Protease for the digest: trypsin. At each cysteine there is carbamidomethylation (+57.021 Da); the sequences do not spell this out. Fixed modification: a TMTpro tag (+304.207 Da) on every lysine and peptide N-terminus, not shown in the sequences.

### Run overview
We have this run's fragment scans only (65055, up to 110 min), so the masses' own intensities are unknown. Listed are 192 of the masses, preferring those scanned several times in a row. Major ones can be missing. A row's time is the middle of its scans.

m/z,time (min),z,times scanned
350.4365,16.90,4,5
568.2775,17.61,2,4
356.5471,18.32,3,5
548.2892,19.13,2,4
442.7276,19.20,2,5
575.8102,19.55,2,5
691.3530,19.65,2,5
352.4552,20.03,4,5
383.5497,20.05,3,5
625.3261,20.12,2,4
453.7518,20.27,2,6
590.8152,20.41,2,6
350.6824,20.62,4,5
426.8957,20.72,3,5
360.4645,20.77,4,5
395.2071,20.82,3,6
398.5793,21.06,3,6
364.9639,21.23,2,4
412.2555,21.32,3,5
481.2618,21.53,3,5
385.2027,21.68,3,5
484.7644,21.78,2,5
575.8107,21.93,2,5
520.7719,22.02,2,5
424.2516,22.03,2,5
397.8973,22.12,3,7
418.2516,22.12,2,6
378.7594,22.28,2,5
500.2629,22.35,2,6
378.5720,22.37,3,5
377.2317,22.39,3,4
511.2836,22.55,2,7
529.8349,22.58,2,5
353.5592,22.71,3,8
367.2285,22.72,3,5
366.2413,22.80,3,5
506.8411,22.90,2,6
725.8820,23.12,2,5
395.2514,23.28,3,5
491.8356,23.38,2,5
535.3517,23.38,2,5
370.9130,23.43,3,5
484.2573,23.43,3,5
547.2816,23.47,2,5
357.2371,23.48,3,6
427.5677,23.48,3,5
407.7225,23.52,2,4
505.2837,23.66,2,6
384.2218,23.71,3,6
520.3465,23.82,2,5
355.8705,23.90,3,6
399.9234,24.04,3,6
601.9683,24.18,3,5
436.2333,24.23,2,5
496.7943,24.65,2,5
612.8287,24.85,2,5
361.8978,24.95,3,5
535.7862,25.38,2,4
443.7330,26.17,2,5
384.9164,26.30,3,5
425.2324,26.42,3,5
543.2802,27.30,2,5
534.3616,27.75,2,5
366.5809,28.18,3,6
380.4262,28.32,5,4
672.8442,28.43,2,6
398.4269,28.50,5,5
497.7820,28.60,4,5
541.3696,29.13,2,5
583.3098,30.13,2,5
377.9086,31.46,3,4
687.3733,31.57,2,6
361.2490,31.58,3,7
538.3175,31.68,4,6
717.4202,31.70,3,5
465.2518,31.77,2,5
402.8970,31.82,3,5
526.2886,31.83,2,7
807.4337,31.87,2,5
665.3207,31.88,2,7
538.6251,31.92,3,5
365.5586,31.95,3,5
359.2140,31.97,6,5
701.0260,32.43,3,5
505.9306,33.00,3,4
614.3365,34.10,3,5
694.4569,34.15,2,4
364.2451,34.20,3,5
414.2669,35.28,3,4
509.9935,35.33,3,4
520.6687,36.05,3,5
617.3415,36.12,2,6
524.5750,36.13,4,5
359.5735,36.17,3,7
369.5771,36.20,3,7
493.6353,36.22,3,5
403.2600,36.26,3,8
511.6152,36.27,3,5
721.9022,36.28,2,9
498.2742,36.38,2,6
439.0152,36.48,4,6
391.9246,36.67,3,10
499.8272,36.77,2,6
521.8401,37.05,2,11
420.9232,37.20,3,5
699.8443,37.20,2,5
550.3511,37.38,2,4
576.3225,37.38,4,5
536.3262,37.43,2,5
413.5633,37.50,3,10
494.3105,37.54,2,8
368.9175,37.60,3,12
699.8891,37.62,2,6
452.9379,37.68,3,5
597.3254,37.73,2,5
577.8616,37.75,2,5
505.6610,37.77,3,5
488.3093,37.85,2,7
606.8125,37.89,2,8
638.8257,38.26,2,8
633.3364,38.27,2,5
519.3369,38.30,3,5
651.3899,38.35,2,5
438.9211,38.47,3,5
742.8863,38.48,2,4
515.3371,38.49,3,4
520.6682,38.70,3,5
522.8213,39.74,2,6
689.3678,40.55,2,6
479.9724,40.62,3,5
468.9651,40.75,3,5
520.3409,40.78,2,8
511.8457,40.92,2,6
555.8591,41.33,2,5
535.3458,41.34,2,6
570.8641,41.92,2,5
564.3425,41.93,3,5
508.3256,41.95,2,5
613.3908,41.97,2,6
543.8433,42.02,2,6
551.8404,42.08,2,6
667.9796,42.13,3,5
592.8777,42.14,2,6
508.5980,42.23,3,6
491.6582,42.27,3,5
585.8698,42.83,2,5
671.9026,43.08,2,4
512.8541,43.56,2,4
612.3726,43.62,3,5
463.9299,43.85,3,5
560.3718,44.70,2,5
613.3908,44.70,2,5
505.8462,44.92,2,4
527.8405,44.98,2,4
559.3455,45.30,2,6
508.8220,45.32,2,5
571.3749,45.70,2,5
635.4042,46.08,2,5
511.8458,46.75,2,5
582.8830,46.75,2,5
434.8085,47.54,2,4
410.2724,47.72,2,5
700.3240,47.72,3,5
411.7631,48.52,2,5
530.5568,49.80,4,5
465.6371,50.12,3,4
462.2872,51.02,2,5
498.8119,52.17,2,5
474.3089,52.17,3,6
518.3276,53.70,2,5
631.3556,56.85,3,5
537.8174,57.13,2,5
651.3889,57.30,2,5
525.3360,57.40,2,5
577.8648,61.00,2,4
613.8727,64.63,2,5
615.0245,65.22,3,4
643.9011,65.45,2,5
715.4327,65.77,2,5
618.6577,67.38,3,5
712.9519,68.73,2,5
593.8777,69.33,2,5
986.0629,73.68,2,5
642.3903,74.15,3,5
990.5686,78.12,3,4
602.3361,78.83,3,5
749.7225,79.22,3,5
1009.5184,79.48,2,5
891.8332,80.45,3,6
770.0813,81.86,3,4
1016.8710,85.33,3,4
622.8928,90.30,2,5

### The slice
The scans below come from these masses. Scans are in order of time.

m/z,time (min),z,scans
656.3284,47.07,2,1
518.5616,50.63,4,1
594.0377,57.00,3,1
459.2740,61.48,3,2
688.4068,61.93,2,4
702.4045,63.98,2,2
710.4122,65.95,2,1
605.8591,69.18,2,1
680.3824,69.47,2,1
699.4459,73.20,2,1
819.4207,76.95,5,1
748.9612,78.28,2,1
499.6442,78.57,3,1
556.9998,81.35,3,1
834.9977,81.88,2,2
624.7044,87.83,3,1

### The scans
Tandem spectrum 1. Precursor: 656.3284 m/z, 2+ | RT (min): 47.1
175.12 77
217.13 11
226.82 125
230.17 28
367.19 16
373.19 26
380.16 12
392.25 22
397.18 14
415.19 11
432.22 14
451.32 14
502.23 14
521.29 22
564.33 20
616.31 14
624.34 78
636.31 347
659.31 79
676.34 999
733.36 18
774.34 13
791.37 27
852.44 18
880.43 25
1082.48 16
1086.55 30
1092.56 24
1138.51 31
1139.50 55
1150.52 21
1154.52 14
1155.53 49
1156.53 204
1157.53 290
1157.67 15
Explained peaks: 175.12 y1 +R; 432.22 y3 +QE; 676.34 y5 +PF; 791.37 y6 +D; 392.25 b1 +S; 521.29 b2 +Q(+0.98); 636.31 b3 +D; 733.36 b4 +P; 880.43 b5 +F; 415.19 y3-17; 659.31 y5-17; 774.34 y6-17; 852.44 a5; 373.19 int(PFQ); 502.23 int(PFQE)
Best match: SQ(+0.98)DPFQER
Estimated confidence: 99%

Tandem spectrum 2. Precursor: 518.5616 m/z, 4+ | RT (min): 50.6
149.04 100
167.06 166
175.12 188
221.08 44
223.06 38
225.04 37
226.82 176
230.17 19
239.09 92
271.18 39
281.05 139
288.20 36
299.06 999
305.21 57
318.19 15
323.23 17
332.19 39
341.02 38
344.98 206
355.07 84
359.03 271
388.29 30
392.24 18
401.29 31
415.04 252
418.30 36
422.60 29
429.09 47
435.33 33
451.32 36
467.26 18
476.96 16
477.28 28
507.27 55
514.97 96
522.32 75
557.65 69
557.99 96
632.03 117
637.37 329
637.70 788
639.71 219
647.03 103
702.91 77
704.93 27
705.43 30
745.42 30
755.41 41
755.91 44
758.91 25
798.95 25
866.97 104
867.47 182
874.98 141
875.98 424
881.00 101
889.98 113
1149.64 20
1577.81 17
Explained peaks: 175.12 y1 +R; 288.20 y2 +I; 401.29 y3 +L; 704.93 y9^2; 522.32 y10^3 +R; 392.24 b1 +S; 507.27 b2 +D; 332.19 b3^2 +R; 422.60 b6^3 +VAK; 476.96 b7^3 +Y; 514.97 b8^3 +N; 557.65 b9^3 +Q; 271.18 y2-17; 745.42 b4-17; 305.21 tag ion; 557.99 b9^3 isotope; 705.43 y9^2 isotope
Best match: SDRVAKYNQLIR
Estimated confidence: 90%

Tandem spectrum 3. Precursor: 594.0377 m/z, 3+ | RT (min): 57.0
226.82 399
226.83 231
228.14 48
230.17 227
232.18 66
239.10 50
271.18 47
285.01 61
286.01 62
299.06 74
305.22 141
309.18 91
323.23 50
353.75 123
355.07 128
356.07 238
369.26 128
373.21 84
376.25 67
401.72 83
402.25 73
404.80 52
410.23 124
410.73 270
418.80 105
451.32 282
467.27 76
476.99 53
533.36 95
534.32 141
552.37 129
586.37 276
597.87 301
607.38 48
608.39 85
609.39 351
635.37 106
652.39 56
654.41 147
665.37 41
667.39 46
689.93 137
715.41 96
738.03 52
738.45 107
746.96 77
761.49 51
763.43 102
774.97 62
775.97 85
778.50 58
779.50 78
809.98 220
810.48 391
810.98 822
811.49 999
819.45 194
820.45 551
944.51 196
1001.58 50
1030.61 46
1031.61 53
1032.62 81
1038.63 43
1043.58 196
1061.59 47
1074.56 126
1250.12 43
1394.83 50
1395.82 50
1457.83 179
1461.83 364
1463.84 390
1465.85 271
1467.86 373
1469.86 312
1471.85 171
Explained peaks: 402.25 y3 +NIR; 586.37 y5 +IA; 715.41 y6 +E; 944.51 y8 +TQ; 1043.58 y9 +V; 369.26 b1^2 +K; 418.80 b2^2 +V; 533.36 b4^2 +TQ; 597.87 b5^2 +E; 654.41 b6^2 +I; 689.93 b7^2 +A; 746.96 b8^2 +N; 271.18 y2-17; 738.45 b8-17^2; 305.22 tag ion
Best match: KVTQEIANIR
Estimated confidence: 99%
Likely interfering peptide: GTATQGIAGIGTK/3 at m/z 595.02, with 451.32 y1; 534.32 b3; 552.37 y2; 609.39 y3; 635.37 b4; 763.43 b5; 779.50 y5; 820.45 b6; 1061.59 b9

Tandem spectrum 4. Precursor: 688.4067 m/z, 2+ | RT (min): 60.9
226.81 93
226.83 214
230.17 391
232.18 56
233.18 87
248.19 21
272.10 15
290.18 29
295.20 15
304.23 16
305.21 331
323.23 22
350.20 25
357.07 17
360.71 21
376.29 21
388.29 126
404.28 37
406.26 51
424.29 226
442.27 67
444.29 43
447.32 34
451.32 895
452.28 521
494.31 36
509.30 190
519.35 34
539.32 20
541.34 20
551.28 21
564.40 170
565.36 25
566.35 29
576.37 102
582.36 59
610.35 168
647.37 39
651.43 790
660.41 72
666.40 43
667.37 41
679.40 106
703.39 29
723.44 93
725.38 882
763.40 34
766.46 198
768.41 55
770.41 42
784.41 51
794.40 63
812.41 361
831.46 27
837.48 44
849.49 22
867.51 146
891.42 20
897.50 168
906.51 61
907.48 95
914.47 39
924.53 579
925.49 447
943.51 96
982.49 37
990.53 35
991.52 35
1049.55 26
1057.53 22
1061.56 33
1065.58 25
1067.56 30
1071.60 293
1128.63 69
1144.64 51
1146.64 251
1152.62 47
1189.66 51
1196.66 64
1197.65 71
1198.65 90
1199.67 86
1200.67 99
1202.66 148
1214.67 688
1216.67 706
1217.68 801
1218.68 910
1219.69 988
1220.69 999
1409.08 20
Explained peaks: 451.32 y1 +K; 564.40 y2 +L; 651.43 y3 +S; 766.46 y4 +D; 867.51 y5 +T; 924.53 y6 +G; 452.28 b1 +F; 509.30 b2 +G; 610.35 b3 +T; 725.38 b4 +D; 812.41 b5 +S; 925.49 b6 +L; 906.51 y6-18; 794.40 b5-18; 907.48 b6-18; 424.29 a1; 582.36 a3; 784.41 a5; 897.50 a6; 679.40 precursor-18^2; 305.21 tag ion
Best match: FGTDSLK
Estimated confidence: 99%

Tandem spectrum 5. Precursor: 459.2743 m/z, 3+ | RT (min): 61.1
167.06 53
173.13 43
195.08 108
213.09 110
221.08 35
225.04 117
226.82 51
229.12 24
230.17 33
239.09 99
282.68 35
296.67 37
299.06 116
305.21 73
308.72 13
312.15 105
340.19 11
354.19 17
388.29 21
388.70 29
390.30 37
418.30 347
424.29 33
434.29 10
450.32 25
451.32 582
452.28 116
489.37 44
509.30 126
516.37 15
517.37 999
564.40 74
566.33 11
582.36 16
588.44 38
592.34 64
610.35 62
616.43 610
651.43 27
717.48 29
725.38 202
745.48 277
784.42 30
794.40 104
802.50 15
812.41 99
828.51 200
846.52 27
Same neutral mass as scan 4, in a different charge state and at about the same time. The peaks in common include that scan's b1, b2, b3, b4, b5, y1, y2 and y3.
Explained peaks: 451.32 y1 +K; 564.40 y2 +L; 651.43 y3 +S; 452.28 b1 +F; 509.30 b2 +G; 610.35 b3 +T; 725.38 b4 +D; 812.41 b5 +S; 434.29 y1-17; 592.34 b3-18; 794.40 b5-18; 424.29 a1; 582.36 a3; 784.42 a5; 305.21 tag ion
Best match: FGTDSLK
Estimated confidence: 99%

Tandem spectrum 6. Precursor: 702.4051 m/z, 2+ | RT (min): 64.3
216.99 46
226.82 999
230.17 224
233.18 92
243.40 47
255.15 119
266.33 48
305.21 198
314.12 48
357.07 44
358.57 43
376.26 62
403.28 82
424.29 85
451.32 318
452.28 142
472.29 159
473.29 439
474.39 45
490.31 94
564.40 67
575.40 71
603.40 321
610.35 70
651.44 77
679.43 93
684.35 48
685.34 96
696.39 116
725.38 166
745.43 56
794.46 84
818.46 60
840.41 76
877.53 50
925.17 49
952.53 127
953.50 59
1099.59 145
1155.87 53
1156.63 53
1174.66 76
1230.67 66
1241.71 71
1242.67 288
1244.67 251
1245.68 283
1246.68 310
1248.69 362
Relative to scan 5, the neutral mass is about 27.99 Da heavier. The peaks in common include scan 5's b1, b3, b4, y1 and y2. Shifted by that mass: that scan's b5 to 840.41, y3 to 679.43.
Explained peaks: 451.32 y1 +K; 564.40 y2 +L; 679.43 y3 +S(+27.99); 794.46 y4 +D; 952.53 y6 +GT; 452.28 b1 +F; 610.35 b3 +GT; 725.38 b4 +D; 840.41 b5 +S(+27.99); 953.50 b6 +L; 424.29 a1; 305.21 tag ion
Best match: FGTDS(+27.99)LK
Estimated confidence: 90%

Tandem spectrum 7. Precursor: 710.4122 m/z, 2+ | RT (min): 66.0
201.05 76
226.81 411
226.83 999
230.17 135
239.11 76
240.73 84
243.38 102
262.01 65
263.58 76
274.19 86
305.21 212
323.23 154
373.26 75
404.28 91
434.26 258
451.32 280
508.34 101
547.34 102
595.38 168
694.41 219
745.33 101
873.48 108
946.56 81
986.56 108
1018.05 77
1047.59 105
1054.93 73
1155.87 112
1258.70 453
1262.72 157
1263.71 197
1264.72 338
Explained peaks: 451.32 y1 +K; 508.34 y2 +G; 595.38 y3 +S; 873.48 y5 +FM; 986.56 y6 +I; 434.26 b1 +E; 547.34 b2 +I; 694.41 b3 +F; 305.21 tag ion
Best match: EIFMSGK
Estimated confidence: 99%

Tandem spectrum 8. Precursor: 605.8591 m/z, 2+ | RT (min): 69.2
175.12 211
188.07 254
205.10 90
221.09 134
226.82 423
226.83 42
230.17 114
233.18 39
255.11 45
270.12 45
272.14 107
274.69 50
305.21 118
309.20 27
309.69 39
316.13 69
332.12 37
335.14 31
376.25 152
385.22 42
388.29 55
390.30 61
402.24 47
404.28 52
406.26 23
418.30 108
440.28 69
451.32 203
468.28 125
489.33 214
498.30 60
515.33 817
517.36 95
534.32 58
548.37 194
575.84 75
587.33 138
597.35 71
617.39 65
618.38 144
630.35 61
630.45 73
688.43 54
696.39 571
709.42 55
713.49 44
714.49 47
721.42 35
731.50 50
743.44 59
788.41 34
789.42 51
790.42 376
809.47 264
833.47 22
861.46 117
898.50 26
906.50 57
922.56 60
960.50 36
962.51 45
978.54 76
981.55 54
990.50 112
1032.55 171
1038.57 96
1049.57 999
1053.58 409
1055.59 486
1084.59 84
Explained peaks: 175.12 y1 +R; 402.24 y3 +IN; 515.33 y4 +I; 630.35 y5 +D; 743.44 y6 +L; 468.28 b1 +Y; 696.39 b3 +LD; 809.47 b4 +I; 922.56 b5 +I; 272.14 y2-17; 385.22 y3-17; 498.30 y4-17; 440.28 a1; 597.35 precursor-17^2; 305.21 tag ion
Best match: YLDIINR
Estimated confidence: 99%

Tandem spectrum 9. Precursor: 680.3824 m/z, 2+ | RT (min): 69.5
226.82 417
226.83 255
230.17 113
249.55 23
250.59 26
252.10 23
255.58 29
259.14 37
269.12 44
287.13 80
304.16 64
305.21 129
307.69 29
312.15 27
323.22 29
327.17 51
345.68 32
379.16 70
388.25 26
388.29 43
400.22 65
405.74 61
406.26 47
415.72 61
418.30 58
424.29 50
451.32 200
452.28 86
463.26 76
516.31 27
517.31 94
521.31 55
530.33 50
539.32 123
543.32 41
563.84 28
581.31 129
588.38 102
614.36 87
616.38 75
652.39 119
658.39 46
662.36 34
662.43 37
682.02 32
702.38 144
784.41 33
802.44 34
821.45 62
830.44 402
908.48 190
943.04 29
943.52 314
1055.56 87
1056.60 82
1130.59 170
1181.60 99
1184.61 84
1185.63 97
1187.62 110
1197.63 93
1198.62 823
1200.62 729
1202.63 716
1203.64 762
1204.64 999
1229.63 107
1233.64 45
Explained peaks: 304.16 y2 +ER; 530.33 y4 +LI; 658.39 y5 +Q; 821.45 y6 +Y; 908.48 y7 +S; 452.28 b1 +F; 539.32 b2 +S; 702.38 b3 +Y; 830.44 b4 +Q; 943.52 b5 +L; 1056.60 b6 +I; 287.13 y2-17; 400.22 y3-17; 521.31 b2-18; 424.29 a1; 802.44 a4; 379.16 int(SYQ); 305.21 tag ion
Best match: FSYQLIER
Estimated confidence: 99%

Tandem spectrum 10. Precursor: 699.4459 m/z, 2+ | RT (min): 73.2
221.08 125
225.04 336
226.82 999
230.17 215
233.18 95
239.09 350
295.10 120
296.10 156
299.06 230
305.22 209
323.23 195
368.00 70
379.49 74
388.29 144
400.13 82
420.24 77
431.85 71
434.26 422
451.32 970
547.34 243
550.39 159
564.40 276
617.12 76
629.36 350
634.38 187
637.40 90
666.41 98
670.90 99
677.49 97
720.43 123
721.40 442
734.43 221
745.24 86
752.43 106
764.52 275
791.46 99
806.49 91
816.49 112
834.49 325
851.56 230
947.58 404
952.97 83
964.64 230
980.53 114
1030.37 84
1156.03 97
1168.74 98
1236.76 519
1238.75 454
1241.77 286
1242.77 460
Explained peaks: 451.32 y1 +K; 564.40 y2 +L; 677.49 y3 +I; 764.52 y4 +S; 851.56 y5 +S; 964.64 y6 +L; 434.26 b1 +E; 547.34 b2 +L; 634.38 b3 +S; 721.40 b4 +S; 834.49 b5 +I; 947.58 b6 +L; 816.49 b5-18; 305.22 tag ion
Best match: ELSSILK
Estimated confidence: 65%
Also possible: ELSSLIK (prob. 25%)
The sequence fits with Ile and with Leu.

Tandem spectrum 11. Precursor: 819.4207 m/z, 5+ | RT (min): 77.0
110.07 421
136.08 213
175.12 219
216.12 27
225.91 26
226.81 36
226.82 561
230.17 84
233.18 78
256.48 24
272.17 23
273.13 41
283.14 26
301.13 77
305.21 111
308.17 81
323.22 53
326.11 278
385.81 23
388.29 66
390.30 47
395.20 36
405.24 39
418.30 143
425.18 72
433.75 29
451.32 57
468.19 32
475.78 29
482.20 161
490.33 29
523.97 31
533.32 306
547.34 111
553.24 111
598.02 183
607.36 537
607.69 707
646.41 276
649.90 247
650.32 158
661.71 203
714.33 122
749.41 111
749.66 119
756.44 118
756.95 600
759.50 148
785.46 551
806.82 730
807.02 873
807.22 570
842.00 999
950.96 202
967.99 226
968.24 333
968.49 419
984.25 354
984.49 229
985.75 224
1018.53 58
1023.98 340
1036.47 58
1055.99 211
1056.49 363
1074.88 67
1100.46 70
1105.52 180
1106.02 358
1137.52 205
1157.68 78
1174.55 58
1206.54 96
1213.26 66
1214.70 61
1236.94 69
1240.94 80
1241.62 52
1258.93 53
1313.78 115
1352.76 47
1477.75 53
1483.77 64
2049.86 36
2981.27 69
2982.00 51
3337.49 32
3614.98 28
Explained peaks: 175.12 y1 +R; 714.33 y5; 1100.46 y9; 1055.99 y15^2; 1137.52 y16^2 +Y; 418.30 b1 +L; 533.32 b2 +D; 646.41 b3 +L; 649.90 b6^2 +YGK; 756.95 b8^2 +VD; 785.46 b9^2 +G; 842.00 b10^2 +L; 607.36 b11^3 +H; 661.71 b12^3 +Y; 468.19 y3-17; 650.32 y5-64; 1036.47 y9-64; 1023.98 y15-64^2; 1105.52 y16-64^2; 390.30 a1; 308.17 int(GLH); 749.41 int(SDNK); 110.07 immonium H; 136.08 immonium Y; 305.21 tag ion; 607.69 b11^3 isotope; 1056.49 y15^2 isotope; 1106.02 y16-64^2 isotope
Best match: LDLYGKVDGLHYFSDNKDVDGDQTYM(+15.99)R
Estimated confidence: 90%

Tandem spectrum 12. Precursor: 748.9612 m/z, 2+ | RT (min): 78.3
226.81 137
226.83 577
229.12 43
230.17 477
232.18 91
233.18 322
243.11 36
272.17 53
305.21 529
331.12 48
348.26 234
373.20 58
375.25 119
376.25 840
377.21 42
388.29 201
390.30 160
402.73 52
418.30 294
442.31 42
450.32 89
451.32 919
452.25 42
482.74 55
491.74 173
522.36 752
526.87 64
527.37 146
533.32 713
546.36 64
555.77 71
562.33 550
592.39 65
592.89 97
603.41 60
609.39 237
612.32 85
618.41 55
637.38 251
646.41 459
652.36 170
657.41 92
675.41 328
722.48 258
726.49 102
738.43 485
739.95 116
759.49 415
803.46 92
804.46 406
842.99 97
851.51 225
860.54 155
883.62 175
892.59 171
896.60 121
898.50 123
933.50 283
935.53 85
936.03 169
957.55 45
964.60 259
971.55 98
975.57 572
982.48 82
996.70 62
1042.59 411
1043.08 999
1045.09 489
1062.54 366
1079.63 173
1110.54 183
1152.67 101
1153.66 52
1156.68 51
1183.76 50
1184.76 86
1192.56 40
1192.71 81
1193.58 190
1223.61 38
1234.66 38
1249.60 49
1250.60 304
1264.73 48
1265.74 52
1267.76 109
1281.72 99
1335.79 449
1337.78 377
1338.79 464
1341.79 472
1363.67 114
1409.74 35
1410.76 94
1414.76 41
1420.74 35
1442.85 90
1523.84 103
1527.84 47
Explained peaks: 451.32 y1 +K; 522.36 y2 +A; 637.38 y3 +D; 738.43 y4 +T; 851.51 y5 +L; 964.60 y6 +L; 1079.63 y7 +D; 418.30 b1 +L; 533.32 b2 +D; 646.41 b3 +L; 759.49 b4 +L; 860.54 b5 +T; 975.57 b6 +D; 390.30 a1; 618.41 a3; 739.95 precursor-18^2; 305.21 tag ion
Best match: LDLLTDAK
Estimated confidence: 99%
Likely interfering peptide: AWLEEEMGIKK/3 at m/z 749.44, with 562.33 b2; 675.41 b3; 804.46 b4; 883.62 y2; 933.50 b5; 996.70 y3; 1062.54 b6; 1184.76 y5; 1193.58 b7; 1250.60 b8; 1442.85 y7

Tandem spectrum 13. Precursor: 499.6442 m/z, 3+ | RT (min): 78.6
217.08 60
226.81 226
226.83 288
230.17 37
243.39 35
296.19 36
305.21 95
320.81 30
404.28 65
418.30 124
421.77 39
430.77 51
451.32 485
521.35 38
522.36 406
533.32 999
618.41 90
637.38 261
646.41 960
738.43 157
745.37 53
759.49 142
Same neutral mass as scan 12, at another charge and at about the same time. The peaks in common include scan 12's b1, b2, b3, b4, y1, y2, y3 and y4.
Explained peaks: 451.32 y1 +K; 522.36 y2 +A; 637.38 y3 +D; 738.43 y4 +T; 418.30 b1 +L; 533.32 b2 +D; 646.41 b3 +L; 759.49 b4 +L; 618.41 a3; 217.08 int(TD); 305.21 tag ion
Best match: LDLLTDAK
Estimated confidence: 99%

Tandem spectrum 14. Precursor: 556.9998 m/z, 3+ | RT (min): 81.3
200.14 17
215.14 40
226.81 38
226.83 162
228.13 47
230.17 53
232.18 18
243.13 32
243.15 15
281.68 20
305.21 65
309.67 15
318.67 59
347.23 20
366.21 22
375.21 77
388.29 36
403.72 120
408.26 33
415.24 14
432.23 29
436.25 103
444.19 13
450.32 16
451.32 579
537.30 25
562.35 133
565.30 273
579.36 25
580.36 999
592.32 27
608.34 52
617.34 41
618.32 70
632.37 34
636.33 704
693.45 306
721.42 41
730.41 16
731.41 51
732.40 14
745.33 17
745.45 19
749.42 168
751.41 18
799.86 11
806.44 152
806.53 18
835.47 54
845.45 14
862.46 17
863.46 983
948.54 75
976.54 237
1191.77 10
Explained peaks: 451.32 y1 +K; 580.36 y2 +E; 693.45 y3 +I; 347.23 y3^2; 806.53 y4 +L; 436.25 b1 +M; 565.30 b2 +E; 636.33 b3 +A; 749.42 b4 +L; 806.44 b5 +G; 863.46 b6 +G; 976.54 b7 +L; 562.35 y2-18; 281.68 y2-18^2; 618.32 b3-18; 731.41 b4-18; 845.45 b6-18; 408.26 a1; 537.30 a2; 608.34 a3; 721.42 a4; 835.47 a6; 948.54 a7; 215.14 int(IE-28); 228.13 int(LGG); 243.13 int(IE); 305.21 tag ion
Best match: MEALGGLIEK
Estimated confidence: 99%

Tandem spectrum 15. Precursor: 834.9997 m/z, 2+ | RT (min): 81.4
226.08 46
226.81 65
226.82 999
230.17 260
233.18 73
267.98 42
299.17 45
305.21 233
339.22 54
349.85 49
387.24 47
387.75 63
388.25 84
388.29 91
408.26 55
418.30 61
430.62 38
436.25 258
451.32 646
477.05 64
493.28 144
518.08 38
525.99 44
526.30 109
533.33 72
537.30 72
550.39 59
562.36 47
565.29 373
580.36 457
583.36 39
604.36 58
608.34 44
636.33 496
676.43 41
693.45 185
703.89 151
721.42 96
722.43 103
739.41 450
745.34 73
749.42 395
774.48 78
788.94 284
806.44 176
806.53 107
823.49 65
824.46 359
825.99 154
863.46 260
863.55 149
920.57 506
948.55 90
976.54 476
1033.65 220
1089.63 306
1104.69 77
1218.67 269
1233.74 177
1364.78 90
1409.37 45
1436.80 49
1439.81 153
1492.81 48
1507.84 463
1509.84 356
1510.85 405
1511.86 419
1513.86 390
The same neutral mass as scan 14, at another charge and at about the same time. Shared peaks include that scan's b4, b5, b6, b7, y1, y2, y3 and y4.
Explained peaks: 451.32 y1 +K; 580.36 y2 +E; 693.45 y3 +I; 806.53 y4 +L; 863.55 y5 +G; 920.57 y6 +G; 1033.65 y7 +L; 1104.69 y8 +A; 1233.74 y9 +E; 436.25 b1 +M; 565.29 b2 +E; 636.33 b3 +A; 749.42 b4 +L; 806.44 b5 +G; 863.46 b6 +G; 976.54 b7 +L; 1089.63 b8 +I; 1218.67 b9 +E; 408.26 a1; 537.30 a2; 608.34 a3; 721.42 a4; 948.55 a7; 825.99 precursor-18^2; 299.17 int(ALGG); 305.21 tag ion
Best match: MEALGGLIEK
Estimated confidence: 99%

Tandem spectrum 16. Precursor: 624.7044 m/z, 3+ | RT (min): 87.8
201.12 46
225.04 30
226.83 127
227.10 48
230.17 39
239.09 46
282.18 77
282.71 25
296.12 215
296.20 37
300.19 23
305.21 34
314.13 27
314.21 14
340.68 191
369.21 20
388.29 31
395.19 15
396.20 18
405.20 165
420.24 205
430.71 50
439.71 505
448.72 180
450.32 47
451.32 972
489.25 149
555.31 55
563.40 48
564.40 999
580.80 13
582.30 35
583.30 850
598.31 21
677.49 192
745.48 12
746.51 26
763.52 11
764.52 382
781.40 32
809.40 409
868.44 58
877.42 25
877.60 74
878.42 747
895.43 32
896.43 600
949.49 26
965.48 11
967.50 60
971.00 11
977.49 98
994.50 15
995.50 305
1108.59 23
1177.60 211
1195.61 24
Explained peaks: 451.32 y1 +K; 564.40 y2 +I; 282.71 y2^2; 677.49 y3 +L; 764.52 y4 +S; 877.60 y5 +L; 420.24 b1 +D; 583.30 b2 +Y; 809.40 b4 +PE; 896.43 b5 +S; 995.50 b6 +V; 1108.59 b7 +L; 1195.61 b8 +S; 746.51 y4-18; 878.42 b5-18; 977.49 b6-18; 1177.60 b8-18; 555.31 a2; 781.40 a4; 868.44 a5; 967.50 a6; 201.12 int(LS); 227.10 int(PE); 282.18 int(SVL-18); 296.12 int(PES-18); 296.20 int(LSL-18); 300.19 int(SVL); 314.13 int(PES); 314.21 int(LSL); 305.21 tag ion
Best match: DYPESVLSLIK
Estimated confidence: 99%

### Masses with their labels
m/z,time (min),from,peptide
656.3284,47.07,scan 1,SQ(+0.98)DPFQER
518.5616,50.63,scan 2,SDRVAKYNQLIR
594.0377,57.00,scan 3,KVTQEIANIR
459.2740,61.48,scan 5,FGTDSLK
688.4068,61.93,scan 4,FGTDSLK
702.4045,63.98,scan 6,FGTDS(+27.99)LK
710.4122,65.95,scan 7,EIFMSGK
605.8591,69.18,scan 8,YLDIINR
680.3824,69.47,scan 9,FSYQLIER
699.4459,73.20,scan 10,ELSSILK (I or L uncertain)
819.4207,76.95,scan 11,LDLYGKVDGLHYFSDNKDVDGDQTYM(+15.99)R
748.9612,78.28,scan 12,LDLLTDAK
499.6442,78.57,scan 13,LDLLTDAK
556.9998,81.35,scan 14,MEALGGLIEK
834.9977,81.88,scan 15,MEALGGLIEK
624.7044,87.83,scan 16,DYPESVLSLIK